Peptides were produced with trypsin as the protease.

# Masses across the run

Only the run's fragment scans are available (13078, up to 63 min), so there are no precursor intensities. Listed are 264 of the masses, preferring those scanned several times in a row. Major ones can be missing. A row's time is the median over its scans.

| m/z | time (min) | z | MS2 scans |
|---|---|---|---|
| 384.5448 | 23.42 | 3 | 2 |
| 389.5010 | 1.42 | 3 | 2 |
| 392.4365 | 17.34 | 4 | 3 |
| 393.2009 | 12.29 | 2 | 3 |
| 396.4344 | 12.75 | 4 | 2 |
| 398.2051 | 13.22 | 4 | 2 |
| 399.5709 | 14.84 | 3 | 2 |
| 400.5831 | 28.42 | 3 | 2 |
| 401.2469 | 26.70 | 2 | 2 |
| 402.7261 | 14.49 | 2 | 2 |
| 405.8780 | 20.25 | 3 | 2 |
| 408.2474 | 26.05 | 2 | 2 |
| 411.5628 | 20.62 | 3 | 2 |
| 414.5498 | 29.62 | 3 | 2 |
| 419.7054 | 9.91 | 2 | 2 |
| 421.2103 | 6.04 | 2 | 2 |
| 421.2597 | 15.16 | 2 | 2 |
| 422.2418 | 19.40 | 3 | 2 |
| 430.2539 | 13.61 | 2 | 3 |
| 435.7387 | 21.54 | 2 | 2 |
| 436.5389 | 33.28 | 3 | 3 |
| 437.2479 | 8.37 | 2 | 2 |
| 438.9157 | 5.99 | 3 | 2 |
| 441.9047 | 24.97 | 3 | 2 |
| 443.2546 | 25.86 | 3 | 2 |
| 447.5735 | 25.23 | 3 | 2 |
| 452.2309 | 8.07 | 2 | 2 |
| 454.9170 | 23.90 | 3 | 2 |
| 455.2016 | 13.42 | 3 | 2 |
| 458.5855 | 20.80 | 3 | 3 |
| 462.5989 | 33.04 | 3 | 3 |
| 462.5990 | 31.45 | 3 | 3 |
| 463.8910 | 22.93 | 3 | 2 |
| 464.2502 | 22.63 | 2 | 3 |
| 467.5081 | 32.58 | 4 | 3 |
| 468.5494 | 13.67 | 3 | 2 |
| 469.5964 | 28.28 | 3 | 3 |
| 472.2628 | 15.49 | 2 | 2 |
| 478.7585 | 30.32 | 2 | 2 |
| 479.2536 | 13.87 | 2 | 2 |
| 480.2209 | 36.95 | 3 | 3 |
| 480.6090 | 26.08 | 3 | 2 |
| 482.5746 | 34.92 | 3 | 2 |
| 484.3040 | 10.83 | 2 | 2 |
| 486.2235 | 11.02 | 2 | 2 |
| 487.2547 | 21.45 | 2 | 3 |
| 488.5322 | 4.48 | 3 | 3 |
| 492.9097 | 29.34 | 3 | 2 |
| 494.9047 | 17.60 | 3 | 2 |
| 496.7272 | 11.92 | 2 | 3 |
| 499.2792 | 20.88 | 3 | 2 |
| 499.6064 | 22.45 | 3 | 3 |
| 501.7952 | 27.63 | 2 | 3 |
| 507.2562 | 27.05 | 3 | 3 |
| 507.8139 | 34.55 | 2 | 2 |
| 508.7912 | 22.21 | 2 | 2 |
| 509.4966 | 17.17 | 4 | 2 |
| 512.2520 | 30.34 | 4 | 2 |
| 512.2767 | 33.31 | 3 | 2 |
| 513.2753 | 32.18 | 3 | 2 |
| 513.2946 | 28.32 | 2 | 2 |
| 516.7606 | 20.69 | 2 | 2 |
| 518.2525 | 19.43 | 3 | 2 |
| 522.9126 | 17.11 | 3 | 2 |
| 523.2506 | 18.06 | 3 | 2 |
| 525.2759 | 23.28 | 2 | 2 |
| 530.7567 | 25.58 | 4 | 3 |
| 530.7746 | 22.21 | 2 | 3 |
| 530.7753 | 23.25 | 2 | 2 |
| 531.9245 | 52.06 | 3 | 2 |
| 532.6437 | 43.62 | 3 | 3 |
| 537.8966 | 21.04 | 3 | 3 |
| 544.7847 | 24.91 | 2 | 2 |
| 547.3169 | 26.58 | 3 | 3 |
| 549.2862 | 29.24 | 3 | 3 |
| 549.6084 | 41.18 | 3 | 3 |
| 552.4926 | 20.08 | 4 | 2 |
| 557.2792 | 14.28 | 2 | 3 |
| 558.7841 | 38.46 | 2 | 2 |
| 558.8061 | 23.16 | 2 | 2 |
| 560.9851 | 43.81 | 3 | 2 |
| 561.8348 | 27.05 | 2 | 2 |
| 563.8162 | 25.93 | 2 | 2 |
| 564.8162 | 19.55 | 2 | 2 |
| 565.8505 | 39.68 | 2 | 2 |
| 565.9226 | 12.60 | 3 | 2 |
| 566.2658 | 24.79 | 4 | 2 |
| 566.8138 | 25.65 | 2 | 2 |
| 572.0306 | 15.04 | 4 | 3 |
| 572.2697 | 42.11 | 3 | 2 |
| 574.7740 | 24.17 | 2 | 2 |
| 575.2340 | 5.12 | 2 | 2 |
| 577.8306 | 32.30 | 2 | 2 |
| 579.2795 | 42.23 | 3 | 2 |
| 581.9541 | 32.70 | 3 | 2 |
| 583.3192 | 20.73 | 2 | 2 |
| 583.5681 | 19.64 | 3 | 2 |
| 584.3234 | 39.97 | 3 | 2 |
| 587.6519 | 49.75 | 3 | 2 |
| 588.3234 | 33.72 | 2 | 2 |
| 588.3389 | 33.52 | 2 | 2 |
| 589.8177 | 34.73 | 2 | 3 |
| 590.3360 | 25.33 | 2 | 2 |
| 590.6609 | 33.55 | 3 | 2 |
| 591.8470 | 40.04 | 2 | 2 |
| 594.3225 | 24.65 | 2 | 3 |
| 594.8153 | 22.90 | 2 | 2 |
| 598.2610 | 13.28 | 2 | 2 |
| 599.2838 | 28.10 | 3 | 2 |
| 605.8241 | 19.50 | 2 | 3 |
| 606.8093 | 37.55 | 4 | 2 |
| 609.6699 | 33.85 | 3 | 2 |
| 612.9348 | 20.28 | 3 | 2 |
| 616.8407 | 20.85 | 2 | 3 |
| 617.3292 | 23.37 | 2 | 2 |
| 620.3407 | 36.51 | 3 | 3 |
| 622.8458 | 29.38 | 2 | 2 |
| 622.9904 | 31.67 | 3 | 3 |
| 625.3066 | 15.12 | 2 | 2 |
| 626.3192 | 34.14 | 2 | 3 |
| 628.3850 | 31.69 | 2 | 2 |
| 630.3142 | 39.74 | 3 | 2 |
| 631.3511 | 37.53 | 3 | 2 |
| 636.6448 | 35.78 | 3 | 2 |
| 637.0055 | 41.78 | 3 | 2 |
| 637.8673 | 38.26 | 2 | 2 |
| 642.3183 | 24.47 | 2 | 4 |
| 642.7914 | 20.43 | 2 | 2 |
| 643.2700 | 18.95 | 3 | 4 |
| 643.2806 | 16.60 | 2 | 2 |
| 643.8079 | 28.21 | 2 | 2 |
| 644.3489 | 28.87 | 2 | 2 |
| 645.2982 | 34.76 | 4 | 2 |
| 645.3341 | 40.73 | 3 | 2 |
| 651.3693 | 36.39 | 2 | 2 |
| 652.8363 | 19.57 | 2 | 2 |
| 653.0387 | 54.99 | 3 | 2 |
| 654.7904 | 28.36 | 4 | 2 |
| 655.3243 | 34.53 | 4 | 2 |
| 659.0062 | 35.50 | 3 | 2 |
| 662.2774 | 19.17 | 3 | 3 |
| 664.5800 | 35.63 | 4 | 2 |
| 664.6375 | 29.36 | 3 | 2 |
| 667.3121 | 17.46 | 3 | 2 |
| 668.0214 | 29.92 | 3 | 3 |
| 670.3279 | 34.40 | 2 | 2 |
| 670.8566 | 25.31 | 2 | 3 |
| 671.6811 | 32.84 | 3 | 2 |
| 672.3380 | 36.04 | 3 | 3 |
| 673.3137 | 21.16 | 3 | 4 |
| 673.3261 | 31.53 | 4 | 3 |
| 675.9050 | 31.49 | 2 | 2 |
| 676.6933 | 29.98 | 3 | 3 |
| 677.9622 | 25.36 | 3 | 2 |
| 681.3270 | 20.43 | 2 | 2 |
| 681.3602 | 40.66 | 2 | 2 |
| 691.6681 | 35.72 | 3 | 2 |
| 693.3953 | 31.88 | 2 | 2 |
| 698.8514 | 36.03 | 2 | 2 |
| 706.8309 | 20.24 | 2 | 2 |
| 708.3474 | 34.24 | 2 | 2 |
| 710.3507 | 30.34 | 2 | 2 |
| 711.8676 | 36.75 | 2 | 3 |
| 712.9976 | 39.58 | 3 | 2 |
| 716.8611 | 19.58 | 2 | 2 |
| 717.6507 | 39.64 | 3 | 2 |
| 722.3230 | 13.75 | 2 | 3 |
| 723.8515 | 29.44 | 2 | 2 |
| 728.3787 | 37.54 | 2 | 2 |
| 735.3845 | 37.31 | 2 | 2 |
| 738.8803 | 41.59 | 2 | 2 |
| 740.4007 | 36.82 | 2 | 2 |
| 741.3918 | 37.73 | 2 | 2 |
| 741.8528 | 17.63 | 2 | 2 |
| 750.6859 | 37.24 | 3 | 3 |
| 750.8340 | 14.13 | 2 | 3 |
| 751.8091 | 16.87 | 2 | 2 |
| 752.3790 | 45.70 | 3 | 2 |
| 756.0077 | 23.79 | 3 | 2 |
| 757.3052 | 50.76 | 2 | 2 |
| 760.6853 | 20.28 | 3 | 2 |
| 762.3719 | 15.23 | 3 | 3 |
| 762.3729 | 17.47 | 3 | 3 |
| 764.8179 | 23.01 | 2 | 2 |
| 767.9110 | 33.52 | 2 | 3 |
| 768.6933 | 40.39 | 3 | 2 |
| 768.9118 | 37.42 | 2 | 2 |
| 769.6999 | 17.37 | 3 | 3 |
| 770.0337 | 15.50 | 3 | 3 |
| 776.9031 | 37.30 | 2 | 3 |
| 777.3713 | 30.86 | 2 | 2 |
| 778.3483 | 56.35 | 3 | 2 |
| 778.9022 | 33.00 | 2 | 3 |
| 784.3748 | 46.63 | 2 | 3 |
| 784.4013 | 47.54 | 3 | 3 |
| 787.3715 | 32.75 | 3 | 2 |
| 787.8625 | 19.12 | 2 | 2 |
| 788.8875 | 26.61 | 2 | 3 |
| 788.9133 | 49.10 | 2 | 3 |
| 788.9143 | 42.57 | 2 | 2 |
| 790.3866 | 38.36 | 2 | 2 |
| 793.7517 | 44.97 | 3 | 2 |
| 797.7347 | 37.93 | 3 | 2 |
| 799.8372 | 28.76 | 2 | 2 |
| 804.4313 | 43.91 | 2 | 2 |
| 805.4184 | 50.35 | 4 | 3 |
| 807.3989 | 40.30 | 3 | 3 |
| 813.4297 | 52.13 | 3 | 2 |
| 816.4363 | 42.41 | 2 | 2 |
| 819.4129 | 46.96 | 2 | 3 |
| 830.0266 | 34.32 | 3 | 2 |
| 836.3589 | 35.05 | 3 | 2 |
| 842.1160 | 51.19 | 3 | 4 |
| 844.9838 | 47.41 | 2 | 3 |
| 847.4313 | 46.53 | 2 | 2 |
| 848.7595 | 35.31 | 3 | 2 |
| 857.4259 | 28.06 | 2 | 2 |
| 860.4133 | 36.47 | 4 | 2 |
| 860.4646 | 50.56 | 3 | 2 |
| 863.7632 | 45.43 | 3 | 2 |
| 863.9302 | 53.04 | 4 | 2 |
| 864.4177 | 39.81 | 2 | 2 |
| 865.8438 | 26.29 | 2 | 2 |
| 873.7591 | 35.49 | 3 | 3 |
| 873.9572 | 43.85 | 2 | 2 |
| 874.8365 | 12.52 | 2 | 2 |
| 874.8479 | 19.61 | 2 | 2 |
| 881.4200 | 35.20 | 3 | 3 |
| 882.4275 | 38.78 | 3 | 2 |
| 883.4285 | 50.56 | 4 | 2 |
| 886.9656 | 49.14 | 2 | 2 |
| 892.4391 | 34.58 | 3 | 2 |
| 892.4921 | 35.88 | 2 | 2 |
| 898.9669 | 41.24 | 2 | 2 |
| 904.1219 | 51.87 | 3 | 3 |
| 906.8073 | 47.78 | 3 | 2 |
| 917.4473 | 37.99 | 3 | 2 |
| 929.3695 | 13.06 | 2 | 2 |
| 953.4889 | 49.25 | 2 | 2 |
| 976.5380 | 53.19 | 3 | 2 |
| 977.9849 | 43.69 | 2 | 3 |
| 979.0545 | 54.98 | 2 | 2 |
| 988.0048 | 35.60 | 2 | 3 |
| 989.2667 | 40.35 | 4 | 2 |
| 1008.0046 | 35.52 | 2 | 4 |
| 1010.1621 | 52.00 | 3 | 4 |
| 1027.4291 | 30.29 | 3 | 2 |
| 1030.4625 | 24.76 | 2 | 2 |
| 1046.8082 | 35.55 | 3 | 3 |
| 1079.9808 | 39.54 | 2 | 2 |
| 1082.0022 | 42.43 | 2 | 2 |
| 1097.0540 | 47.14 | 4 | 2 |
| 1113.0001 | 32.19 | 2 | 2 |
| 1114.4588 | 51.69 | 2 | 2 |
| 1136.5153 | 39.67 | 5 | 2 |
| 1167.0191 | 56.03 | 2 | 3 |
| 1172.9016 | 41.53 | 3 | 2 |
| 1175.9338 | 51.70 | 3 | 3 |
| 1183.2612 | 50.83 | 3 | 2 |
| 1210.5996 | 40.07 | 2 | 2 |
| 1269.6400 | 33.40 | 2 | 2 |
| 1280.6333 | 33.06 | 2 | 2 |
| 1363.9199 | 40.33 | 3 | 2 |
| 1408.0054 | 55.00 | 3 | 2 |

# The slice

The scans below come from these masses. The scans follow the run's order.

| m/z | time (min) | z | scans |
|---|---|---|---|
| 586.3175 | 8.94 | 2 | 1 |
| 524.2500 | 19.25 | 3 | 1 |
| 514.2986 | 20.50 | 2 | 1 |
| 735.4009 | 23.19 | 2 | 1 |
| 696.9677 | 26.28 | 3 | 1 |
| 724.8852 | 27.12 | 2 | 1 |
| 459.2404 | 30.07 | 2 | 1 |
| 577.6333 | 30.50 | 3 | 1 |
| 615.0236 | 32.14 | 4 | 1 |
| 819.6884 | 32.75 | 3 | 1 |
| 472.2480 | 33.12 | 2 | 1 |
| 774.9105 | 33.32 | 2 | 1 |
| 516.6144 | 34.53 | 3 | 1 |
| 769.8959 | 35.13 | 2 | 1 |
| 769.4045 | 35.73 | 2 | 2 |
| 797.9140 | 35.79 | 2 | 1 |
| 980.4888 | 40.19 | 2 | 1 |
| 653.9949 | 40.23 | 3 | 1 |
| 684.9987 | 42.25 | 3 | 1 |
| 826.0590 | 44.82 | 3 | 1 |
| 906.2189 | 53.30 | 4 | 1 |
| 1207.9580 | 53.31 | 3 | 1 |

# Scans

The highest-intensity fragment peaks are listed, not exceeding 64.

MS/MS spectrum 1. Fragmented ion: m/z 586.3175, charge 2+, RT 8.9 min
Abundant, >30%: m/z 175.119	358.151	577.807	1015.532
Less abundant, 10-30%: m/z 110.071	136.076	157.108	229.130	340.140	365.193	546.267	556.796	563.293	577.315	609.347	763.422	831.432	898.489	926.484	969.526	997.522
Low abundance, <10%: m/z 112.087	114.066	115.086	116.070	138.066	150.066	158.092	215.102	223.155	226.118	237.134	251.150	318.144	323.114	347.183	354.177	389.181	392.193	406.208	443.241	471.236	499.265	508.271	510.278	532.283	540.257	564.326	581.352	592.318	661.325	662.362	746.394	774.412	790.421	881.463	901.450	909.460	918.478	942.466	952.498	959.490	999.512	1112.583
Peak annotations: y1 = 175.119 | y5 = 563.293 | y6 = 662.362 | y7 = 790.421 | y8 = 918.478 | y9 = 1015.532 | y9 2+ = 508.271 | b4 = 510.278 | b5 = 609.347 | b7 = 763.422 | b8 = 926.484 | b9 = 997.522 | b9 2+ = 499.265 | y1-H2O = 157.108 | y1-NH3 = 158.092 | y2-NH3 = 229.130 | y3-NH3 = 392.193 | y5-NH3 = 546.267 | y8-NH3 = 901.450 | b2-NH3 = 237.134 | b3-NH3 = 365.193 | b5-NH3 = 592.318 | b7-NH3 = 746.394 | b8-NH3 = 909.460 | a5 = 581.352 | a8 = 898.489 | a9 = 969.526 | p-H2O 2+ = 577.315 | p-NH3 2+ = 577.807 | internal PQ = 226.118 | internal PGY = 318.144 | internal PQQ = 354.177 | internal PGYA = 389.181 | R-NH3 immonium = 112.087 | Y immonium = 136.076
Top hit: RPQQVPGYAR (99%)

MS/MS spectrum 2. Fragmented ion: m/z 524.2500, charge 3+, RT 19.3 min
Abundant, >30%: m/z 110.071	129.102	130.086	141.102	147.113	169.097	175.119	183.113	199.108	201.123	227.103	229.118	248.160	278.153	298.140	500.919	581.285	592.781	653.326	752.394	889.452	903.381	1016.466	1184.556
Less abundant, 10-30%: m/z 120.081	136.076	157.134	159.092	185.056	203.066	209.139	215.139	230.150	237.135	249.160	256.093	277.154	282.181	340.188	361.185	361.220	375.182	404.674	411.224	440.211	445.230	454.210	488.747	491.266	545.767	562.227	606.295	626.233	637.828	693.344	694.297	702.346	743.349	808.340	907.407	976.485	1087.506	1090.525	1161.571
Peak annotations: y1 = 147.113 | y2 = 278.153 | y4 = 491.266 | y5 = 606.295 | y6 = 743.349 | y7 = 903.381 | y8 = 1016.466 | y9 = 1087.506 | y10 = 1184.556 | y10 2+ = 592.781 | b2 = 229.118 | y1-H2O = 129.102 | y1-NH3 = 130.086 | b3-H2O = 298.140 | a2 = 201.123 | internal PAI = 282.181 | internal PAIC(cam)HD = 694.297 | H immonium = 110.071
Top hit: LDSAPAIC(cam)HDNVMK (99%)
Likely also present: APEIANSHVEYSVR [z=3] - b2 = 169.097 | y1 = 175.119 | y3 = 361.220 | b4 = 411.224 | y5 = 653.326 | y6 = 752.394 | y7 = 889.452 | y8 = 976.485 | y9 = 1090.525 | y10 = 1161.571

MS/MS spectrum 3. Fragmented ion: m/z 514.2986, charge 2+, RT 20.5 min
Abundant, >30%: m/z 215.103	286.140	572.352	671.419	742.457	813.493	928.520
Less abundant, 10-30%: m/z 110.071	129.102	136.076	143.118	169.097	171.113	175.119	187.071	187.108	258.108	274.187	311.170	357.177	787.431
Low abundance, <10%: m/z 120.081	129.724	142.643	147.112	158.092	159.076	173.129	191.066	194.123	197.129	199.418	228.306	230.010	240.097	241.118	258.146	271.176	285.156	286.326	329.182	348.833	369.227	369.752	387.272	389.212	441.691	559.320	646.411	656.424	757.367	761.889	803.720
Peak annotations: y1 = 175.119 | y3 = 387.272 | y5 = 572.352 | y6 = 671.419 | y7 = 742.457 | y8 = 813.493 | y9 = 928.520 | b2 = 215.103 | b3 = 286.140 | b4 = 357.177 | y1-NH3 = 158.092 | y2-NH3 = 271.176 | a2 = 187.108 | a3 = 258.146 | a4 = 329.182 | internal AV-CO = 143.118 | internal DA-CO = 159.076 | internal AV = 171.113 | internal DA = 187.071 | internal DAA = 258.108 | internal VGQ = 285.156
Top hit: VDAAVGQVIR (99%)

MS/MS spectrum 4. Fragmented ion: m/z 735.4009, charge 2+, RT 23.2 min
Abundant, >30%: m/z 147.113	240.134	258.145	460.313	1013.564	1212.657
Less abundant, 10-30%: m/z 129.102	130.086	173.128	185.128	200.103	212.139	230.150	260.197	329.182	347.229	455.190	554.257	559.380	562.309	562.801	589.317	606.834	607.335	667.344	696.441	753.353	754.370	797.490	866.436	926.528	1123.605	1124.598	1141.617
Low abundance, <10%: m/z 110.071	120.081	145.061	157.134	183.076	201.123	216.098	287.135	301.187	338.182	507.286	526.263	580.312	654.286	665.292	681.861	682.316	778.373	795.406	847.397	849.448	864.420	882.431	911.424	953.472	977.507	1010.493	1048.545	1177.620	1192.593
Peak annotations: y1 = 147.113 | y2 = 260.197 | y3 = 347.229 | y4 = 460.313 | y5 = 559.380 | y6 = 696.441 | y7 = 797.490 | y8 = 926.528 | y9 = 1013.564 | y9 2+ = 507.286 | y10 = 1141.617 | y11 = 1212.657 | y11 2+ = 606.834 | b2 = 145.061 | b3 = 258.145 | b4 = 329.182 | b9 = 911.424 | b10 = 1010.493 | y1-H2O = 129.102 | y1-NH3 = 130.086 | y10-H2O = 1123.605 | y10-NH3 = 1124.598 | y10-H2O 2+ = 562.309 | y10-NH3 2+ = 562.801 | b3-H2O = 240.134 | b6-H2O = 526.263 | b12-H2O = 1192.593 | a3 = 230.150 | a4 = 301.187 | internal IA-CO = 157.134 | internal SI-CO = 173.128 | internal IA = 185.128 | internal AQ = 200.103 | internal SI = 201.123 | internal QS = 216.098 | internal AQS = 287.135 | internal THV = 338.182 | internal SETH = 455.190 | H immonium = 110.071 | y11 2+ 13C = 607.335
Top hit: GSIAQSETHVLSIK (99%)

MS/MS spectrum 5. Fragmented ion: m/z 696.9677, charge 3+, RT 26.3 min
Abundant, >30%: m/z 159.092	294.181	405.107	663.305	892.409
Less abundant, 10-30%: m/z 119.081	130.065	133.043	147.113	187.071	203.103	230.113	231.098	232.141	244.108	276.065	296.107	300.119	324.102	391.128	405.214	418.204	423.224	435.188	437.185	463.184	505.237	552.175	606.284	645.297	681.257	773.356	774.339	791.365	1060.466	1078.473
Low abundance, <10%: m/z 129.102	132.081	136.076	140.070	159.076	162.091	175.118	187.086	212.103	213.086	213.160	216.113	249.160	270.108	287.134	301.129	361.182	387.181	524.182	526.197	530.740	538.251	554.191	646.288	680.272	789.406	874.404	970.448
Peak annotations: none made
Top hit: no peptide assigned

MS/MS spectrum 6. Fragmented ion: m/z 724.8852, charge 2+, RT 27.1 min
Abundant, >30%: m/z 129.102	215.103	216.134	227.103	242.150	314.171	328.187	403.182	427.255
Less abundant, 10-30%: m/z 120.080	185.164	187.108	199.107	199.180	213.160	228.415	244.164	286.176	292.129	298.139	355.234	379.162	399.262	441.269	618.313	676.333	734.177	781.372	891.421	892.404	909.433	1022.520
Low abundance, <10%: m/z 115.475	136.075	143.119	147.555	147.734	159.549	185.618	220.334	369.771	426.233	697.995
Peak annotations: y4 = 403.182 | y6 = 618.313 | y7 = 781.372 | y8 = 909.433 | y9 = 1022.520 | b2 = 215.103 | b3 = 314.171 | b4 = 427.255 | y8-H2O = 891.421 | y8-NH3 = 892.404 | a2 = 187.108 | a3 = 286.176 | a4 = 399.262 | internal VL-CO = 185.164 | internal PE-CO = 199.107 | internal VL = 213.160 | internal SK = 216.134 | internal PE = 227.103 | internal IQ = 242.150 | internal QY = 292.129 | internal PEA = 298.139 | internal DVL = 328.187 | internal LIQ = 355.234 | internal QYS = 379.162 | internal KPEA = 426.233 | internal DVLI = 441.269 | Y immonium = 136.075
Top hit: VDVLIQYSKPEAS (99%)

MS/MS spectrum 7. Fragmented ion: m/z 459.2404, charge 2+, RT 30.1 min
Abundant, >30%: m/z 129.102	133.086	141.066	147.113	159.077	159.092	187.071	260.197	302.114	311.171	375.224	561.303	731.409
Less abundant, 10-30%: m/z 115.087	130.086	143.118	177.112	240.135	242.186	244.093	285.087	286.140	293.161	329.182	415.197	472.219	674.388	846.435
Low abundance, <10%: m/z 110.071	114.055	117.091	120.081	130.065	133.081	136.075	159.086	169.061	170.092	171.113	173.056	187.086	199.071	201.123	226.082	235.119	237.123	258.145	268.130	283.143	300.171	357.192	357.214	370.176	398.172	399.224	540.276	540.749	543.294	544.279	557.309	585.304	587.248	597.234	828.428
Peak annotations: y1 = 147.113 | y2 = 260.197 | y3 = 375.224 | y4 = 561.303 | y5 = 674.388 | y6 = 731.409 | y7 = 846.435 | b2 = 187.071 | b3 = 244.093 | y1-H2O = 129.102 | y1-NH3 = 130.086 | y2-H2O = 242.186 | y3-H2O = 357.214 | y4-H2O = 543.294 | y4-NH3 = 544.279 | y5-NH3 2+ = 329.182 | y7-H2O = 828.428 | b2-H2O = 169.061 | b3-H2O = 226.082 | a2 = 159.077 | internal GL-CO = 143.118 | internal GL = 171.113 | internal DG = 173.056 | internal DGL = 286.140 | internal LW = 300.171 | internal WD = 302.114 | internal GLW = 357.192 | internal LWD = 415.197 | internal DGLW = 472.219 | W immonium = 159.092
Top hit: ADGLWDLK (99%)

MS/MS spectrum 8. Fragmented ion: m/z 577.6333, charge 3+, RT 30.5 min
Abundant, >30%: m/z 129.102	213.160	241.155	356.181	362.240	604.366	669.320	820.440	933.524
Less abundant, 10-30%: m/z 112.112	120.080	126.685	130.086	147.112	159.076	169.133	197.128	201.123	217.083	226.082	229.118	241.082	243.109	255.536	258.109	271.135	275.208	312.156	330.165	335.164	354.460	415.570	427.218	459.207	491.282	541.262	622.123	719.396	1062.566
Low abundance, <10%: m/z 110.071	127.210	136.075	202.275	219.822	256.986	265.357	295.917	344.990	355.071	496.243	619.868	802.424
Peak annotations: y1 = 147.112 | y2 = 275.208 | y3 = 362.240 | y4 = 491.282 | y5 = 604.366 | y6 = 719.396 | y7 = 820.440 | y8 = 933.524 | y9 = 1062.566 | b2 = 241.155 | b3 = 356.181 | b4 = 427.218 | b5 = 541.262 | b6 = 669.320 | y1-H2O = 129.102 | y1-NH3 = 130.086 | a2 = 213.160 | internal LD-CO = 201.123 | internal TD = 217.083 | internal LD = 229.118 | internal NQ = 243.109 | internal QE = 258.109 | internal ITD-H2O = 312.156 | internal ITD = 330.165 | internal EITD = 459.207
Top hit: (+26)-TLDANQEITDLESKK (90%)

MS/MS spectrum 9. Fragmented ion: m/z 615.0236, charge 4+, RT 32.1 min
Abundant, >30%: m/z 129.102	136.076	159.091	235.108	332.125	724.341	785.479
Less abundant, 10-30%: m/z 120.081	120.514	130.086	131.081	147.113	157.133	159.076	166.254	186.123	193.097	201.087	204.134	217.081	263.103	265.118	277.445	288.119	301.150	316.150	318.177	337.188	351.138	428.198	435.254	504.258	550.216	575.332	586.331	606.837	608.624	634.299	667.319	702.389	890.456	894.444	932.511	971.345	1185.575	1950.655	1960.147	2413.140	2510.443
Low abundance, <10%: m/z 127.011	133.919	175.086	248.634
Peak annotations: y1 = 147.113 | y2 = 204.134 | y3 = 318.177 | y4 = 504.258 | y5 = 667.319 | y6 = 724.341 | y8 = 894.444 | y10 = 1185.575 | b2 = 263.103 | b5 = 550.216 | y1-H2O = 129.102 | y1-NH3 = 130.086 | y2-H2O = 186.123 | y3-NH3 = 301.150 | b3-H2O = 332.125 | a2 = 235.108 | internal SA-CO = 131.081 | internal SA = 159.076 | internal AE = 201.087 | internal SAE = 288.119 | F immonium = 120.081 | Y immonium = 136.076 | W immonium = 159.091
Top hit: DFSAEYEEDGKYQGLGYWNGK picked at isotope +1 (99%)

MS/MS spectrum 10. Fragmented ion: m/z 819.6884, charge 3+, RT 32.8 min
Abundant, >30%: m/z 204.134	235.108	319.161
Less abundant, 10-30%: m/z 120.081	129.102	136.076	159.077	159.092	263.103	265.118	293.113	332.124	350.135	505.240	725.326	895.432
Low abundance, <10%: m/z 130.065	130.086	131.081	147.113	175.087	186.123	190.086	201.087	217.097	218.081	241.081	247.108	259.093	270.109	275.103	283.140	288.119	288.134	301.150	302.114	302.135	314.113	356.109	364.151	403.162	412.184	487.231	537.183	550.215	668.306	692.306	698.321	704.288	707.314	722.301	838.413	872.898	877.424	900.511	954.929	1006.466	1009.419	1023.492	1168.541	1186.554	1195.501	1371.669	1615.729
Peak annotations: y1 = 147.113 | y2 = 204.134 | y3 = 319.161 | y4 = 505.240 | y5 = 668.306 | y6 = 725.326 | y7 = 838.413 | y8 = 895.432 | y9 = 1023.492 | y10 = 1186.554 | y12 = 1371.669 | y14 = 1615.729 | y15 2+ = 872.898 | b2 = 263.103 | b3 = 350.135 | b5 = 550.215 | y1-H2O = 129.102 | y1-NH3 = 130.086 | y2-H2O = 186.123 | y3-H2O = 301.150 | y3-NH3 = 302.135 | y4-H2O = 487.231 | y9-NH3 = 1006.466 | b3-H2O = 332.124 | b4-H2O = 403.162 | a2 = 235.108 | internal SA-CO = 131.081 | internal SA = 159.077 | internal AE = 201.087 | internal EE-H2O = 241.081 | internal EE = 259.093 | internal EY-CO = 265.118 | internal SAE-H2O = 270.109 | internal EY-H2O = 275.103 | internal SAE = 288.119 | internal EY = 293.113 | internal WN(deam) = 302.114 | internal AEY = 364.151 | internal YEED = 537.183 | F immonium = 120.081 | Y immonium = 136.076 | W immonium = 159.092
Top hit: DFSAEYEEDGKYQGLGYWN(deam)GK (99%)

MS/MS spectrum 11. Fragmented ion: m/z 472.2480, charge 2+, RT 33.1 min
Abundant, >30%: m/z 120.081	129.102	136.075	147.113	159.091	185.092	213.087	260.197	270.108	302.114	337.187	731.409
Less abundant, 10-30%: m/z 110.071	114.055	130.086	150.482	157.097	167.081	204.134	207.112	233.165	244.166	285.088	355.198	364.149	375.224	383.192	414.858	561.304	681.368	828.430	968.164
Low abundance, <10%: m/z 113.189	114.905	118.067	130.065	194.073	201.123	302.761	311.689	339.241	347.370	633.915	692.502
Relative to scan 7, this peptide measures about 26.02 Da heavier. The peaks in common include scan 7's y1, y2, y3, y4 and y6. Moved by the same mass: scan 7's b2 to 213.087, b3 to 270.108.
Peak annotations: y1 = 147.113 | y2 = 260.197 | y3 = 375.224 | y4 = 561.304 | y6 = 731.409 | b2 = 213.087 | b3 = 270.108 | b4 = 383.192 | y1-H2O = 129.102 | y1-NH3 = 130.086 | y7-H2O = 828.430 | a2 = 185.092 | a4 = 355.198 | internal WD = 302.114 | W immonium = 159.091
Top hit: (+26)-ADGLWDLK (90%)

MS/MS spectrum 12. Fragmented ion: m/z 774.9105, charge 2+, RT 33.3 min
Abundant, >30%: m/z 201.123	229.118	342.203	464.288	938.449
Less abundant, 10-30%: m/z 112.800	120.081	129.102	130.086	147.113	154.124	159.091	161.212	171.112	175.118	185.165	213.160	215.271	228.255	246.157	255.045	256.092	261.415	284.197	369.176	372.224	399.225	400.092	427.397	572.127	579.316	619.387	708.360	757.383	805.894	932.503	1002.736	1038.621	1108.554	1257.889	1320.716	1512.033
Peak annotations: y1 = 147.113 | y4 = 464.288 | y5 = 579.316 | y6 = 708.360 | y8 = 938.449 | y10 = 1108.554 | y12 = 1320.716 | b2 = 229.118 | b3 = 342.203 | y1-H2O = 129.102 | y1-NH3 = 130.086 | a2 = 201.123 | internal VA = 171.112 | internal IV-CO = 185.165 | internal IV = 213.160 | internal IVA = 284.197 | F immonium = 120.081
Top hit: VEIVAVTEEN(deam)AFVK (99%)

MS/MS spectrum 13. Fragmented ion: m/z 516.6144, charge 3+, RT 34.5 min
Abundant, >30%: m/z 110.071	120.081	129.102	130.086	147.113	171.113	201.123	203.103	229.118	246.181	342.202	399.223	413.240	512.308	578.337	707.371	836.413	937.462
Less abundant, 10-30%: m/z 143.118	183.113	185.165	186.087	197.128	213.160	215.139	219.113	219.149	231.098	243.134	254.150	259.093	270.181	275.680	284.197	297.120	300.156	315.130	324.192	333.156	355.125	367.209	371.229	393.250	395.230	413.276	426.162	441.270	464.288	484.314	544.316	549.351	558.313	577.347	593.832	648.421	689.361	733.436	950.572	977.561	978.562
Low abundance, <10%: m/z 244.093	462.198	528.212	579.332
Compared with scan 12, this peptide measures about 0.99 Da lighter. Recurring here: that scan's b2, b3, y1 and y4. Moved by the same mass: scan 12's y6 to 707.371, y8 to 937.462.
Peak annotations: y1 = 147.113 | y2 = 246.181 | y3 = 393.250 | y3 2+ = 197.128 | y4 = 464.288 | y6 = 707.371 | y7 = 836.413 | y8 = 937.462 | b2 = 229.118 | b3 = 342.202 | b4 = 441.270 | b5 = 512.308 | y1-H2O = 129.102 | y1-NH3 = 130.086 | y6-H2O = 689.361 | b3-H2O = 324.192 | a2 = 201.123 | a4 = 413.276 | a5 = 484.314 | internal VA-CO = 143.118 | internal VA = 171.113 | internal IV-CO = 185.165 | internal NA = 186.087 | internal TE-CO = 203.103 | internal IV = 213.160 | internal EI-CO = 215.139 | internal AF = 219.113 | internal TE = 231.098 | internal EI = 243.134 | internal EN = 244.093 | internal EE = 259.093 | internal VAV = 270.181 | internal IVA = 284.197 | internal ENA-H2O = 297.120 | internal ENA = 315.130 | internal NAF = 333.156 | internal VAVT = 371.229 | internal EIVA = 413.240 | internal ENAF = 462.198 | F immonium = 120.081
Top hit: VEIVAVTEENAFVK (99%)

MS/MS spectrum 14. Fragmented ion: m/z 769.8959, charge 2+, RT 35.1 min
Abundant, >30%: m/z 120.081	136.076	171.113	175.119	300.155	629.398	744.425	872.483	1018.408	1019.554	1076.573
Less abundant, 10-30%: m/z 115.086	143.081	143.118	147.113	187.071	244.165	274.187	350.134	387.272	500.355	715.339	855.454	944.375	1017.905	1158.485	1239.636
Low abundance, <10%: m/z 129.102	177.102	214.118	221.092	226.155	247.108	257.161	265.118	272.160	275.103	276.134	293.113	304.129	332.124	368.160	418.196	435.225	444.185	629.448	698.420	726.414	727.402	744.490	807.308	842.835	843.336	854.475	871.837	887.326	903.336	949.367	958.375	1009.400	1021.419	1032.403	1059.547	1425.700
Peak annotations: y1 = 175.119 | y2 = 274.187 | y3 = 387.272 | y4 = 500.355 | y5 = 629.398 | y6 = 744.425 | y7 = 872.483 | y8 = 1019.554 | y9 = 1076.573 | y10 = 1239.636 | y12 = 1425.700 | b2 = 171.113 | b3 = 300.155 | y2-NH3 = 257.161 | y6-H2O = 726.414 | y6-NH3 = 727.402 | y7-H2O = 854.475 | y7-NH3 = 855.454 | y9-NH3 = 1059.547 | b9-H2O = 1021.419 | a2 = 143.118 | a3 = 272.160 | internal GE = 187.071 | internal YG = 221.092 | internal EY-CO = 265.118 | internal EY-H2O = 275.103 | internal FQ = 276.134 | internal EY = 293.113 | internal GEY-H2O = 332.124 | internal GEY = 350.134 | internal YGF = 368.160 | F immonium = 120.081 | Y immonium = 136.076
Top hit: LGEYGFQN(deam)ELIVR (99%)

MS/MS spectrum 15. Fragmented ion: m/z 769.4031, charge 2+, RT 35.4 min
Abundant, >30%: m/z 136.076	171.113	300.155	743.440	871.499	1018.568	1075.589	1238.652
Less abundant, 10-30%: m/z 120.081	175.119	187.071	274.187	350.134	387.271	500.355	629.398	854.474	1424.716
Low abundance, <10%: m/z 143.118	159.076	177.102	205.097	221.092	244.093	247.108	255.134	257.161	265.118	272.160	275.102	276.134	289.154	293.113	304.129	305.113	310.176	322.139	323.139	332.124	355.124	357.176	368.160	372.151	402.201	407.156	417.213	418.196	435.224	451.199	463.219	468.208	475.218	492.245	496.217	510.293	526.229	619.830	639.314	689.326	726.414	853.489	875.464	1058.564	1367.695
Against scan 14, the neutral mass is about 0.99 Da lighter. Recurring here: that scan's b2, b3, y1, y2, y3, y4 and y5. Shifted by that mass: scan 14's y6 to 743.440, y7 to 871.499, y8 to 1018.568, y9 to 1075.589, y10 to 1238.652.
Peak annotations: y1 = 175.119 | y2 = 274.187 | y3 = 387.271 | y4 = 500.355 | y5 = 629.398 | y6 = 743.440 | y7 = 871.499 | y8 = 1018.568 | y9 = 1075.589 | y10 = 1238.652 | y10 2+ = 619.830 | y11 = 1367.695 | y12 = 1424.716 | b2 = 171.113 | b3 = 300.155 | b4 = 463.219 | y2-NH3 = 257.161 | y6-NH3 = 726.414 | y7-H2O = 853.489 | y7-NH3 = 854.474 | y9-NH3 = 1058.564 | a2 = 143.118 | a3 = 272.160 | a4 = 435.224 | internal GE-CO = 159.076 | internal GF-CO = 177.102 | internal GE = 187.071 | internal GF = 205.097 | internal YG = 221.092 | internal NE = 244.093 | internal EY-CO = 265.118 | internal EY-H2O = 275.102 | internal FQ = 276.134 | internal EY = 293.113 | internal GEY-H2O = 332.124 | internal GEY = 350.134 | internal NEL = 357.176 | internal YGF = 368.160 | internal QNE = 372.151 | internal GEYG = 407.156 | internal YGFQ = 496.217 | F immonium = 120.081 | Y immonium = 136.076
Top hit: LGEYGFQNELIVR (99%)

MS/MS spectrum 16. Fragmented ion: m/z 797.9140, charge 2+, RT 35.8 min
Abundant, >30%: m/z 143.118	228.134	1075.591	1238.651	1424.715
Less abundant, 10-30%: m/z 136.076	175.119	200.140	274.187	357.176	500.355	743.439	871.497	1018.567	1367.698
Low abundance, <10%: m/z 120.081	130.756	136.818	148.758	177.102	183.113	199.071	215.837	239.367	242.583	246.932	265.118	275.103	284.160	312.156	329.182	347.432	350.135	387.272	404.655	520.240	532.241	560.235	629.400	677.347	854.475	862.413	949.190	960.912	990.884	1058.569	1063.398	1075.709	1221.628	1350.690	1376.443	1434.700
Against scan 15, this peptide measures about 57.02 Da heavier. Shared peaks include scan 15's y5, y6, y7, y8, y9, y10, y11 and y12. Moved by the same mass: that scan's b2 to 228.134, b3 to 357.176, b4 to 520.240.
Peak annotations: y1 = 175.119 | y2 = 274.187 | y3 = 387.272 | y4 = 500.355 | y5 = 629.400 | y6 = 743.439 | y7 = 871.497 | y8 = 1018.567 | y9 = 1075.591 | y10 = 1238.651 | y11 = 1367.698 | y12 = 1424.715 | b2 = 228.134 | b3 = 357.176 | b4 = 520.240 | y7-NH3 = 854.475 | y9-NH3 = 1058.569 | y10-NH3 = 1221.628 | a1 = 143.118 | a2 = 200.140 | a3 = 329.182 | internal GEY = 350.135 | F immonium = 120.081 | Y immonium = 136.076
Top hit: (cam)-LGEYGFQNELIVR (80%)

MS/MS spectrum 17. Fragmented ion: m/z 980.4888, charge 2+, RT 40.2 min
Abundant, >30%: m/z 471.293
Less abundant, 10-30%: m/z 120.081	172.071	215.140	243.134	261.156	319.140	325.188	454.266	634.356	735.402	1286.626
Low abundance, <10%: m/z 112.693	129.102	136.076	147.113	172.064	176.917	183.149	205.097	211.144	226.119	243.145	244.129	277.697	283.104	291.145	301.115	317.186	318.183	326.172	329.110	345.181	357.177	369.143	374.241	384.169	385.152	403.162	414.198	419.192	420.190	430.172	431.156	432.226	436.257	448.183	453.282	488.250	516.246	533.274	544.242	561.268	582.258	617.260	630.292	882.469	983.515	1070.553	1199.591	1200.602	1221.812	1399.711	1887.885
Peak annotations: y1 = 147.113 | y2 = 261.156 | y3 = 374.241 | y4 = 471.293 | y5 = 634.356 | y6 = 735.402 | y7 = 882.469 | y8 = 983.515 | y9 = 1070.553 | y10 = 1199.591 | y11 = 1286.626 | y12 = 1399.711 | b2 = 243.134 | b3 = 357.177 | b4 = 414.198 | b5 = 561.268 | y1-H2O = 129.102 | y2-H2O = 243.145 | y2-NH3 = 244.129 | y4-H2O = 453.282 | y4-NH3 = 454.266 | b5-NH3 = 544.242 | a2 = 215.140 | a5 = 533.274 | internal NG = 172.071 | internal PL-CO = 183.149 | internal GF = 205.097 | internal PL = 211.144 | internal ENG-H2O = 283.104 | internal ENG = 301.115 | internal GFL = 318.183 | internal NGF = 319.140 | internal PLN = 325.188 | internal NGFL = 432.226 | internal ENGF = 448.183 | internal YPLN = 488.250 | F immonium = 120.081 | Y immonium = 136.076
Top hit: IENGFLSESTFTYPLNK (99%)

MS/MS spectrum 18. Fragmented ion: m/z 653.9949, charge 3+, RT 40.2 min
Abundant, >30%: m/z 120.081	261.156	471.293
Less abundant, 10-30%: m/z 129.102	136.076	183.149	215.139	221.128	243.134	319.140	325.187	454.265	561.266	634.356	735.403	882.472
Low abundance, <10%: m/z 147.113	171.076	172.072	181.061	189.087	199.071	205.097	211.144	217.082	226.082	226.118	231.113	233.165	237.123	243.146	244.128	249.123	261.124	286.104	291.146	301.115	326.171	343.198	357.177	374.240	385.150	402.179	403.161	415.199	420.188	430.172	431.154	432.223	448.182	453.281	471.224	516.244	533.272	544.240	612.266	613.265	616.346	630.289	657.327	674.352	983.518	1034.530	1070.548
Same neutral mass as scan 17, at another charge and at about the same time. Recurring here: that scan's y2, y3, y4, y5, y6, y7, y8 and y9.
Peak annotations: y1 = 147.113 | y2 = 261.156 | y3 = 374.240 | y4 = 471.293 | y5 = 634.356 | y6 = 735.403 | y7 = 882.472 | y8 = 983.518 | y9 = 1070.548 | b2 = 243.134 | b3 = 357.177 | b5 = 561.266 | b6 = 674.352 | y1-H2O = 129.102 | y2-H2O = 243.146 | y2-NH3 = 244.128 | y4-H2O = 453.281 | y4-NH3 = 454.265 | b5-NH3 = 544.240 | b6-NH3 = 657.327 | a2 = 215.139 | a5 = 533.272 | internal ST-H2O = 171.076 | internal NG = 172.072 | internal PL-CO = 183.149 | internal ST = 189.087 | internal SE-H2O = 199.071 | internal GF = 205.097 | internal PL = 211.144 | internal SE = 217.082 | internal TF-CO = 221.128 | internal TF-H2O = 231.113 | internal TF = 249.123 | internal YP = 261.124 | internal ENG = 301.115 | internal NGF = 319.140 | internal PLN = 325.187 | internal NGFL = 432.223 | internal ENGF = 448.182 | F immonium = 120.081 | Y immonium = 136.076
Top hit: IENGFLSESTFTYPLNK (99%)

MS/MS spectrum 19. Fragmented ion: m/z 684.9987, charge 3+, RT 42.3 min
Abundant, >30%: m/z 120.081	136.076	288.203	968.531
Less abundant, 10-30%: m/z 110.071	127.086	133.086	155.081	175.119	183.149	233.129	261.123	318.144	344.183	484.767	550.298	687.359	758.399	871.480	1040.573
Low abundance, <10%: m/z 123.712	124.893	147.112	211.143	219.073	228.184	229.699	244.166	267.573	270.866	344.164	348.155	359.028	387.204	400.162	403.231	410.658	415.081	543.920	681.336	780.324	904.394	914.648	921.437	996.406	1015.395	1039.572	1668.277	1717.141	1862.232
Peak annotations: y1 = 175.119 | y2 = 288.203 | y3 = 403.231 | y4 = 550.298 | y5 = 687.359 | y5 2+ = 344.183 | y6 = 758.399 | y7 = 871.480 | y8 = 968.531 | y8 2+ = 484.767 | y9 = 1039.572 | b2 = 261.123 | b3 = 318.144 | b7 = 780.324 | b9-H2O = 996.406 | a2 = 233.129 | internal PG-CO = 127.086 | internal PG = 155.081 | internal PL-CO = 183.149 | internal PL = 211.143 | internal PYS = 348.155 | internal HFD = 400.162 | internal PLAHFD = 681.336 | H immonium = 110.071 | F immonium = 120.081 | Y immonium = 136.076 | y9 13C = 1040.573
Top hit: YPGPYSDFSAPLAHFDLR (99%)

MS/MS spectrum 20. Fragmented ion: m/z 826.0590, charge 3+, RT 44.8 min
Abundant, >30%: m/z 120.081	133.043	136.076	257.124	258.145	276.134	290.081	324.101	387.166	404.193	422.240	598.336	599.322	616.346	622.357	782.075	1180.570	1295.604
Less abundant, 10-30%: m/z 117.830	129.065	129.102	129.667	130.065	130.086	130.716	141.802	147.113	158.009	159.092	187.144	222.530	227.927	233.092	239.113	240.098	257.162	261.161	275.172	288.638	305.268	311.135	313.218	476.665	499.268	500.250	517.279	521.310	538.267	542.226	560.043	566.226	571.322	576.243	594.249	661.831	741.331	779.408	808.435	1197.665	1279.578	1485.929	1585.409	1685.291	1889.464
Peak annotations: y1 = 147.113 | y2 = 275.172 | y3 = 422.240 | y4 = 521.310 | y4 2+ = 261.161 | y5 = 622.357 | y6 = 808.435 | y11 = 1180.570 | y12 = 1295.604 | b2 = 257.124 | b3 = 404.193 | b4 = 517.279 | b5 = 616.346 | b6 = 779.408 | y1-H2O = 129.102 | y1-NH3 = 130.086 | y2-H2O = 257.162 | y2-NH3 = 258.145 | b2-H2O = 239.113 | b2-NH3 = 240.098 | b3-NH3 = 387.166 | b4-H2O = 499.268 | b4-NH3 = 500.250 | b5-H2O = 598.336 | b5-NH3 = 599.322 | b10-NH3 = 1279.578 | internal QF = 276.134 | internal C(cam)E = 290.081 | internal YC(cam) = 324.101 | internal YC(cam)EI = 566.226 | F immonium = 120.081 | C(cam) immonium = 133.043 | Y immonium = 136.076 | W immonium = 159.092
Top hit: QQFLVYC(cam)EIDGSGNGWTVFQK (99%)

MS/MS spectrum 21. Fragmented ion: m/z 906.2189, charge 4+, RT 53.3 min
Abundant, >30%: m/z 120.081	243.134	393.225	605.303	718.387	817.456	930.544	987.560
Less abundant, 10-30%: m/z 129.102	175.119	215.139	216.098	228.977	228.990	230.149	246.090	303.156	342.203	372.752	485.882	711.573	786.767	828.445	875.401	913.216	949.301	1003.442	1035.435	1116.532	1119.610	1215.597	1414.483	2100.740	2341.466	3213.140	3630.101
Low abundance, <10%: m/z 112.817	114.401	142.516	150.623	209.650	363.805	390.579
Peak annotations: y1 = 175.119 | y3 = 393.225 | y5 = 605.303 | y5 2+ = 303.156 | y6 = 718.387 | y7 = 817.456 | y8 = 930.544 | y9 = 987.560 | b2 = 243.134 | b3 = 342.203 | b9 = 1003.442 | b10 = 1116.532 | b11 = 1215.597 | a2 = 215.139 | internal TN = 216.098 | internal TK = 230.149 | internal NM = 246.090 | F immonium = 120.081
Top hit: LEVADM(ox)QAELVTKPSVSVEFVTNMGIVIPDFAR (90%)

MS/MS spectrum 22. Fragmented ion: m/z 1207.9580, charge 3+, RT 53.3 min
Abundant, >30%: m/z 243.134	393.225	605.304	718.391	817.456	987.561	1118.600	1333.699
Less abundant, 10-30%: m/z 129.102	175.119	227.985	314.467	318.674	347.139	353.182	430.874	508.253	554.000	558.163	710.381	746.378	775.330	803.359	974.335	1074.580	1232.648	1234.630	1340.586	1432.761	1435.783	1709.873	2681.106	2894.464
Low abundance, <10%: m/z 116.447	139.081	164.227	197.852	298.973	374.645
The same neutral mass as scan 21, at another charge and at about the same time. Recurring here: scan 21's b2, y1, y3, y5, y6, y7 and y9.
Peak annotations: y1 = 175.119 | y3 = 393.225 | y4 = 508.253 | y5 = 605.304 | y6 = 718.391 | y7 = 817.456 | y9 = 987.561 | y10 = 1118.600 | y11 = 1232.648 | y12 = 1333.699 | y13 = 1432.761 | b2 = 243.134 | b7 = 803.359 | b16-H2O = 1709.873 | internal M(ox)QA = 347.139
Top hit: LEVADM(ox)QAELVTKPSVSVEFVTNMGIVIPDFAR (90%)

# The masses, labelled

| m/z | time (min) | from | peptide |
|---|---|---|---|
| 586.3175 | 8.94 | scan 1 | RPQQVPGYAR |
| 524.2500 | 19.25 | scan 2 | LDSAPAIC(cam)HDNVMK |
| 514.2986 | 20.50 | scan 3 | VDAAVGQVIR |
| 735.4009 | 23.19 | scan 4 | GSIAQSETHVLSIK |
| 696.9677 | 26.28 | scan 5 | no label |
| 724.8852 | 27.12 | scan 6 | VDVLIQYSKPEAS |
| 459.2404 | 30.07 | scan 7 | ADGLWDLK |
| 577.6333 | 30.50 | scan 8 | (+26)-TLDANQEITDLESKK |
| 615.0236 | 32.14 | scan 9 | DFSAEYEEDGKYQGLGYWNGK picked at isotope +1 |
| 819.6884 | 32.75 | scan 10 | DFSAEYEEDGKYQGLGYWN(deam)GK |
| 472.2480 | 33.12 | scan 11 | (+26)-ADGLWDLK |
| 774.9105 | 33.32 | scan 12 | VEIVAVTEEN(deam)AFVK |
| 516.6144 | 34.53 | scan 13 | VEIVAVTEENAFVK |
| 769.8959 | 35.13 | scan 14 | LGEYGFQN(deam)ELIVR |
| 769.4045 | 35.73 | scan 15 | LGEYGFQNELIVR |
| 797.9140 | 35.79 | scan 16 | (cam)-LGEYGFQNELIVR (uncertain) |
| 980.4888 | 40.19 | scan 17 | IENGFLSESTFTYPLNK |
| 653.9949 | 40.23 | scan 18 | IENGFLSESTFTYPLNK |
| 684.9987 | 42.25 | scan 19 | YPGPYSDFSAPLAHFDLR |
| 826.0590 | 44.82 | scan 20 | QQFLVYC(cam)EIDGSGNGWTVFQK |
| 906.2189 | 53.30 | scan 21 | LEVADM(ox)QAELVTKPSVSVEFVTNMGIVIPDFAR |
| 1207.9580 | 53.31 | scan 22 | LEVADM(ox)QAELVTKPSVSVEFVTNMGIVIPDFAR |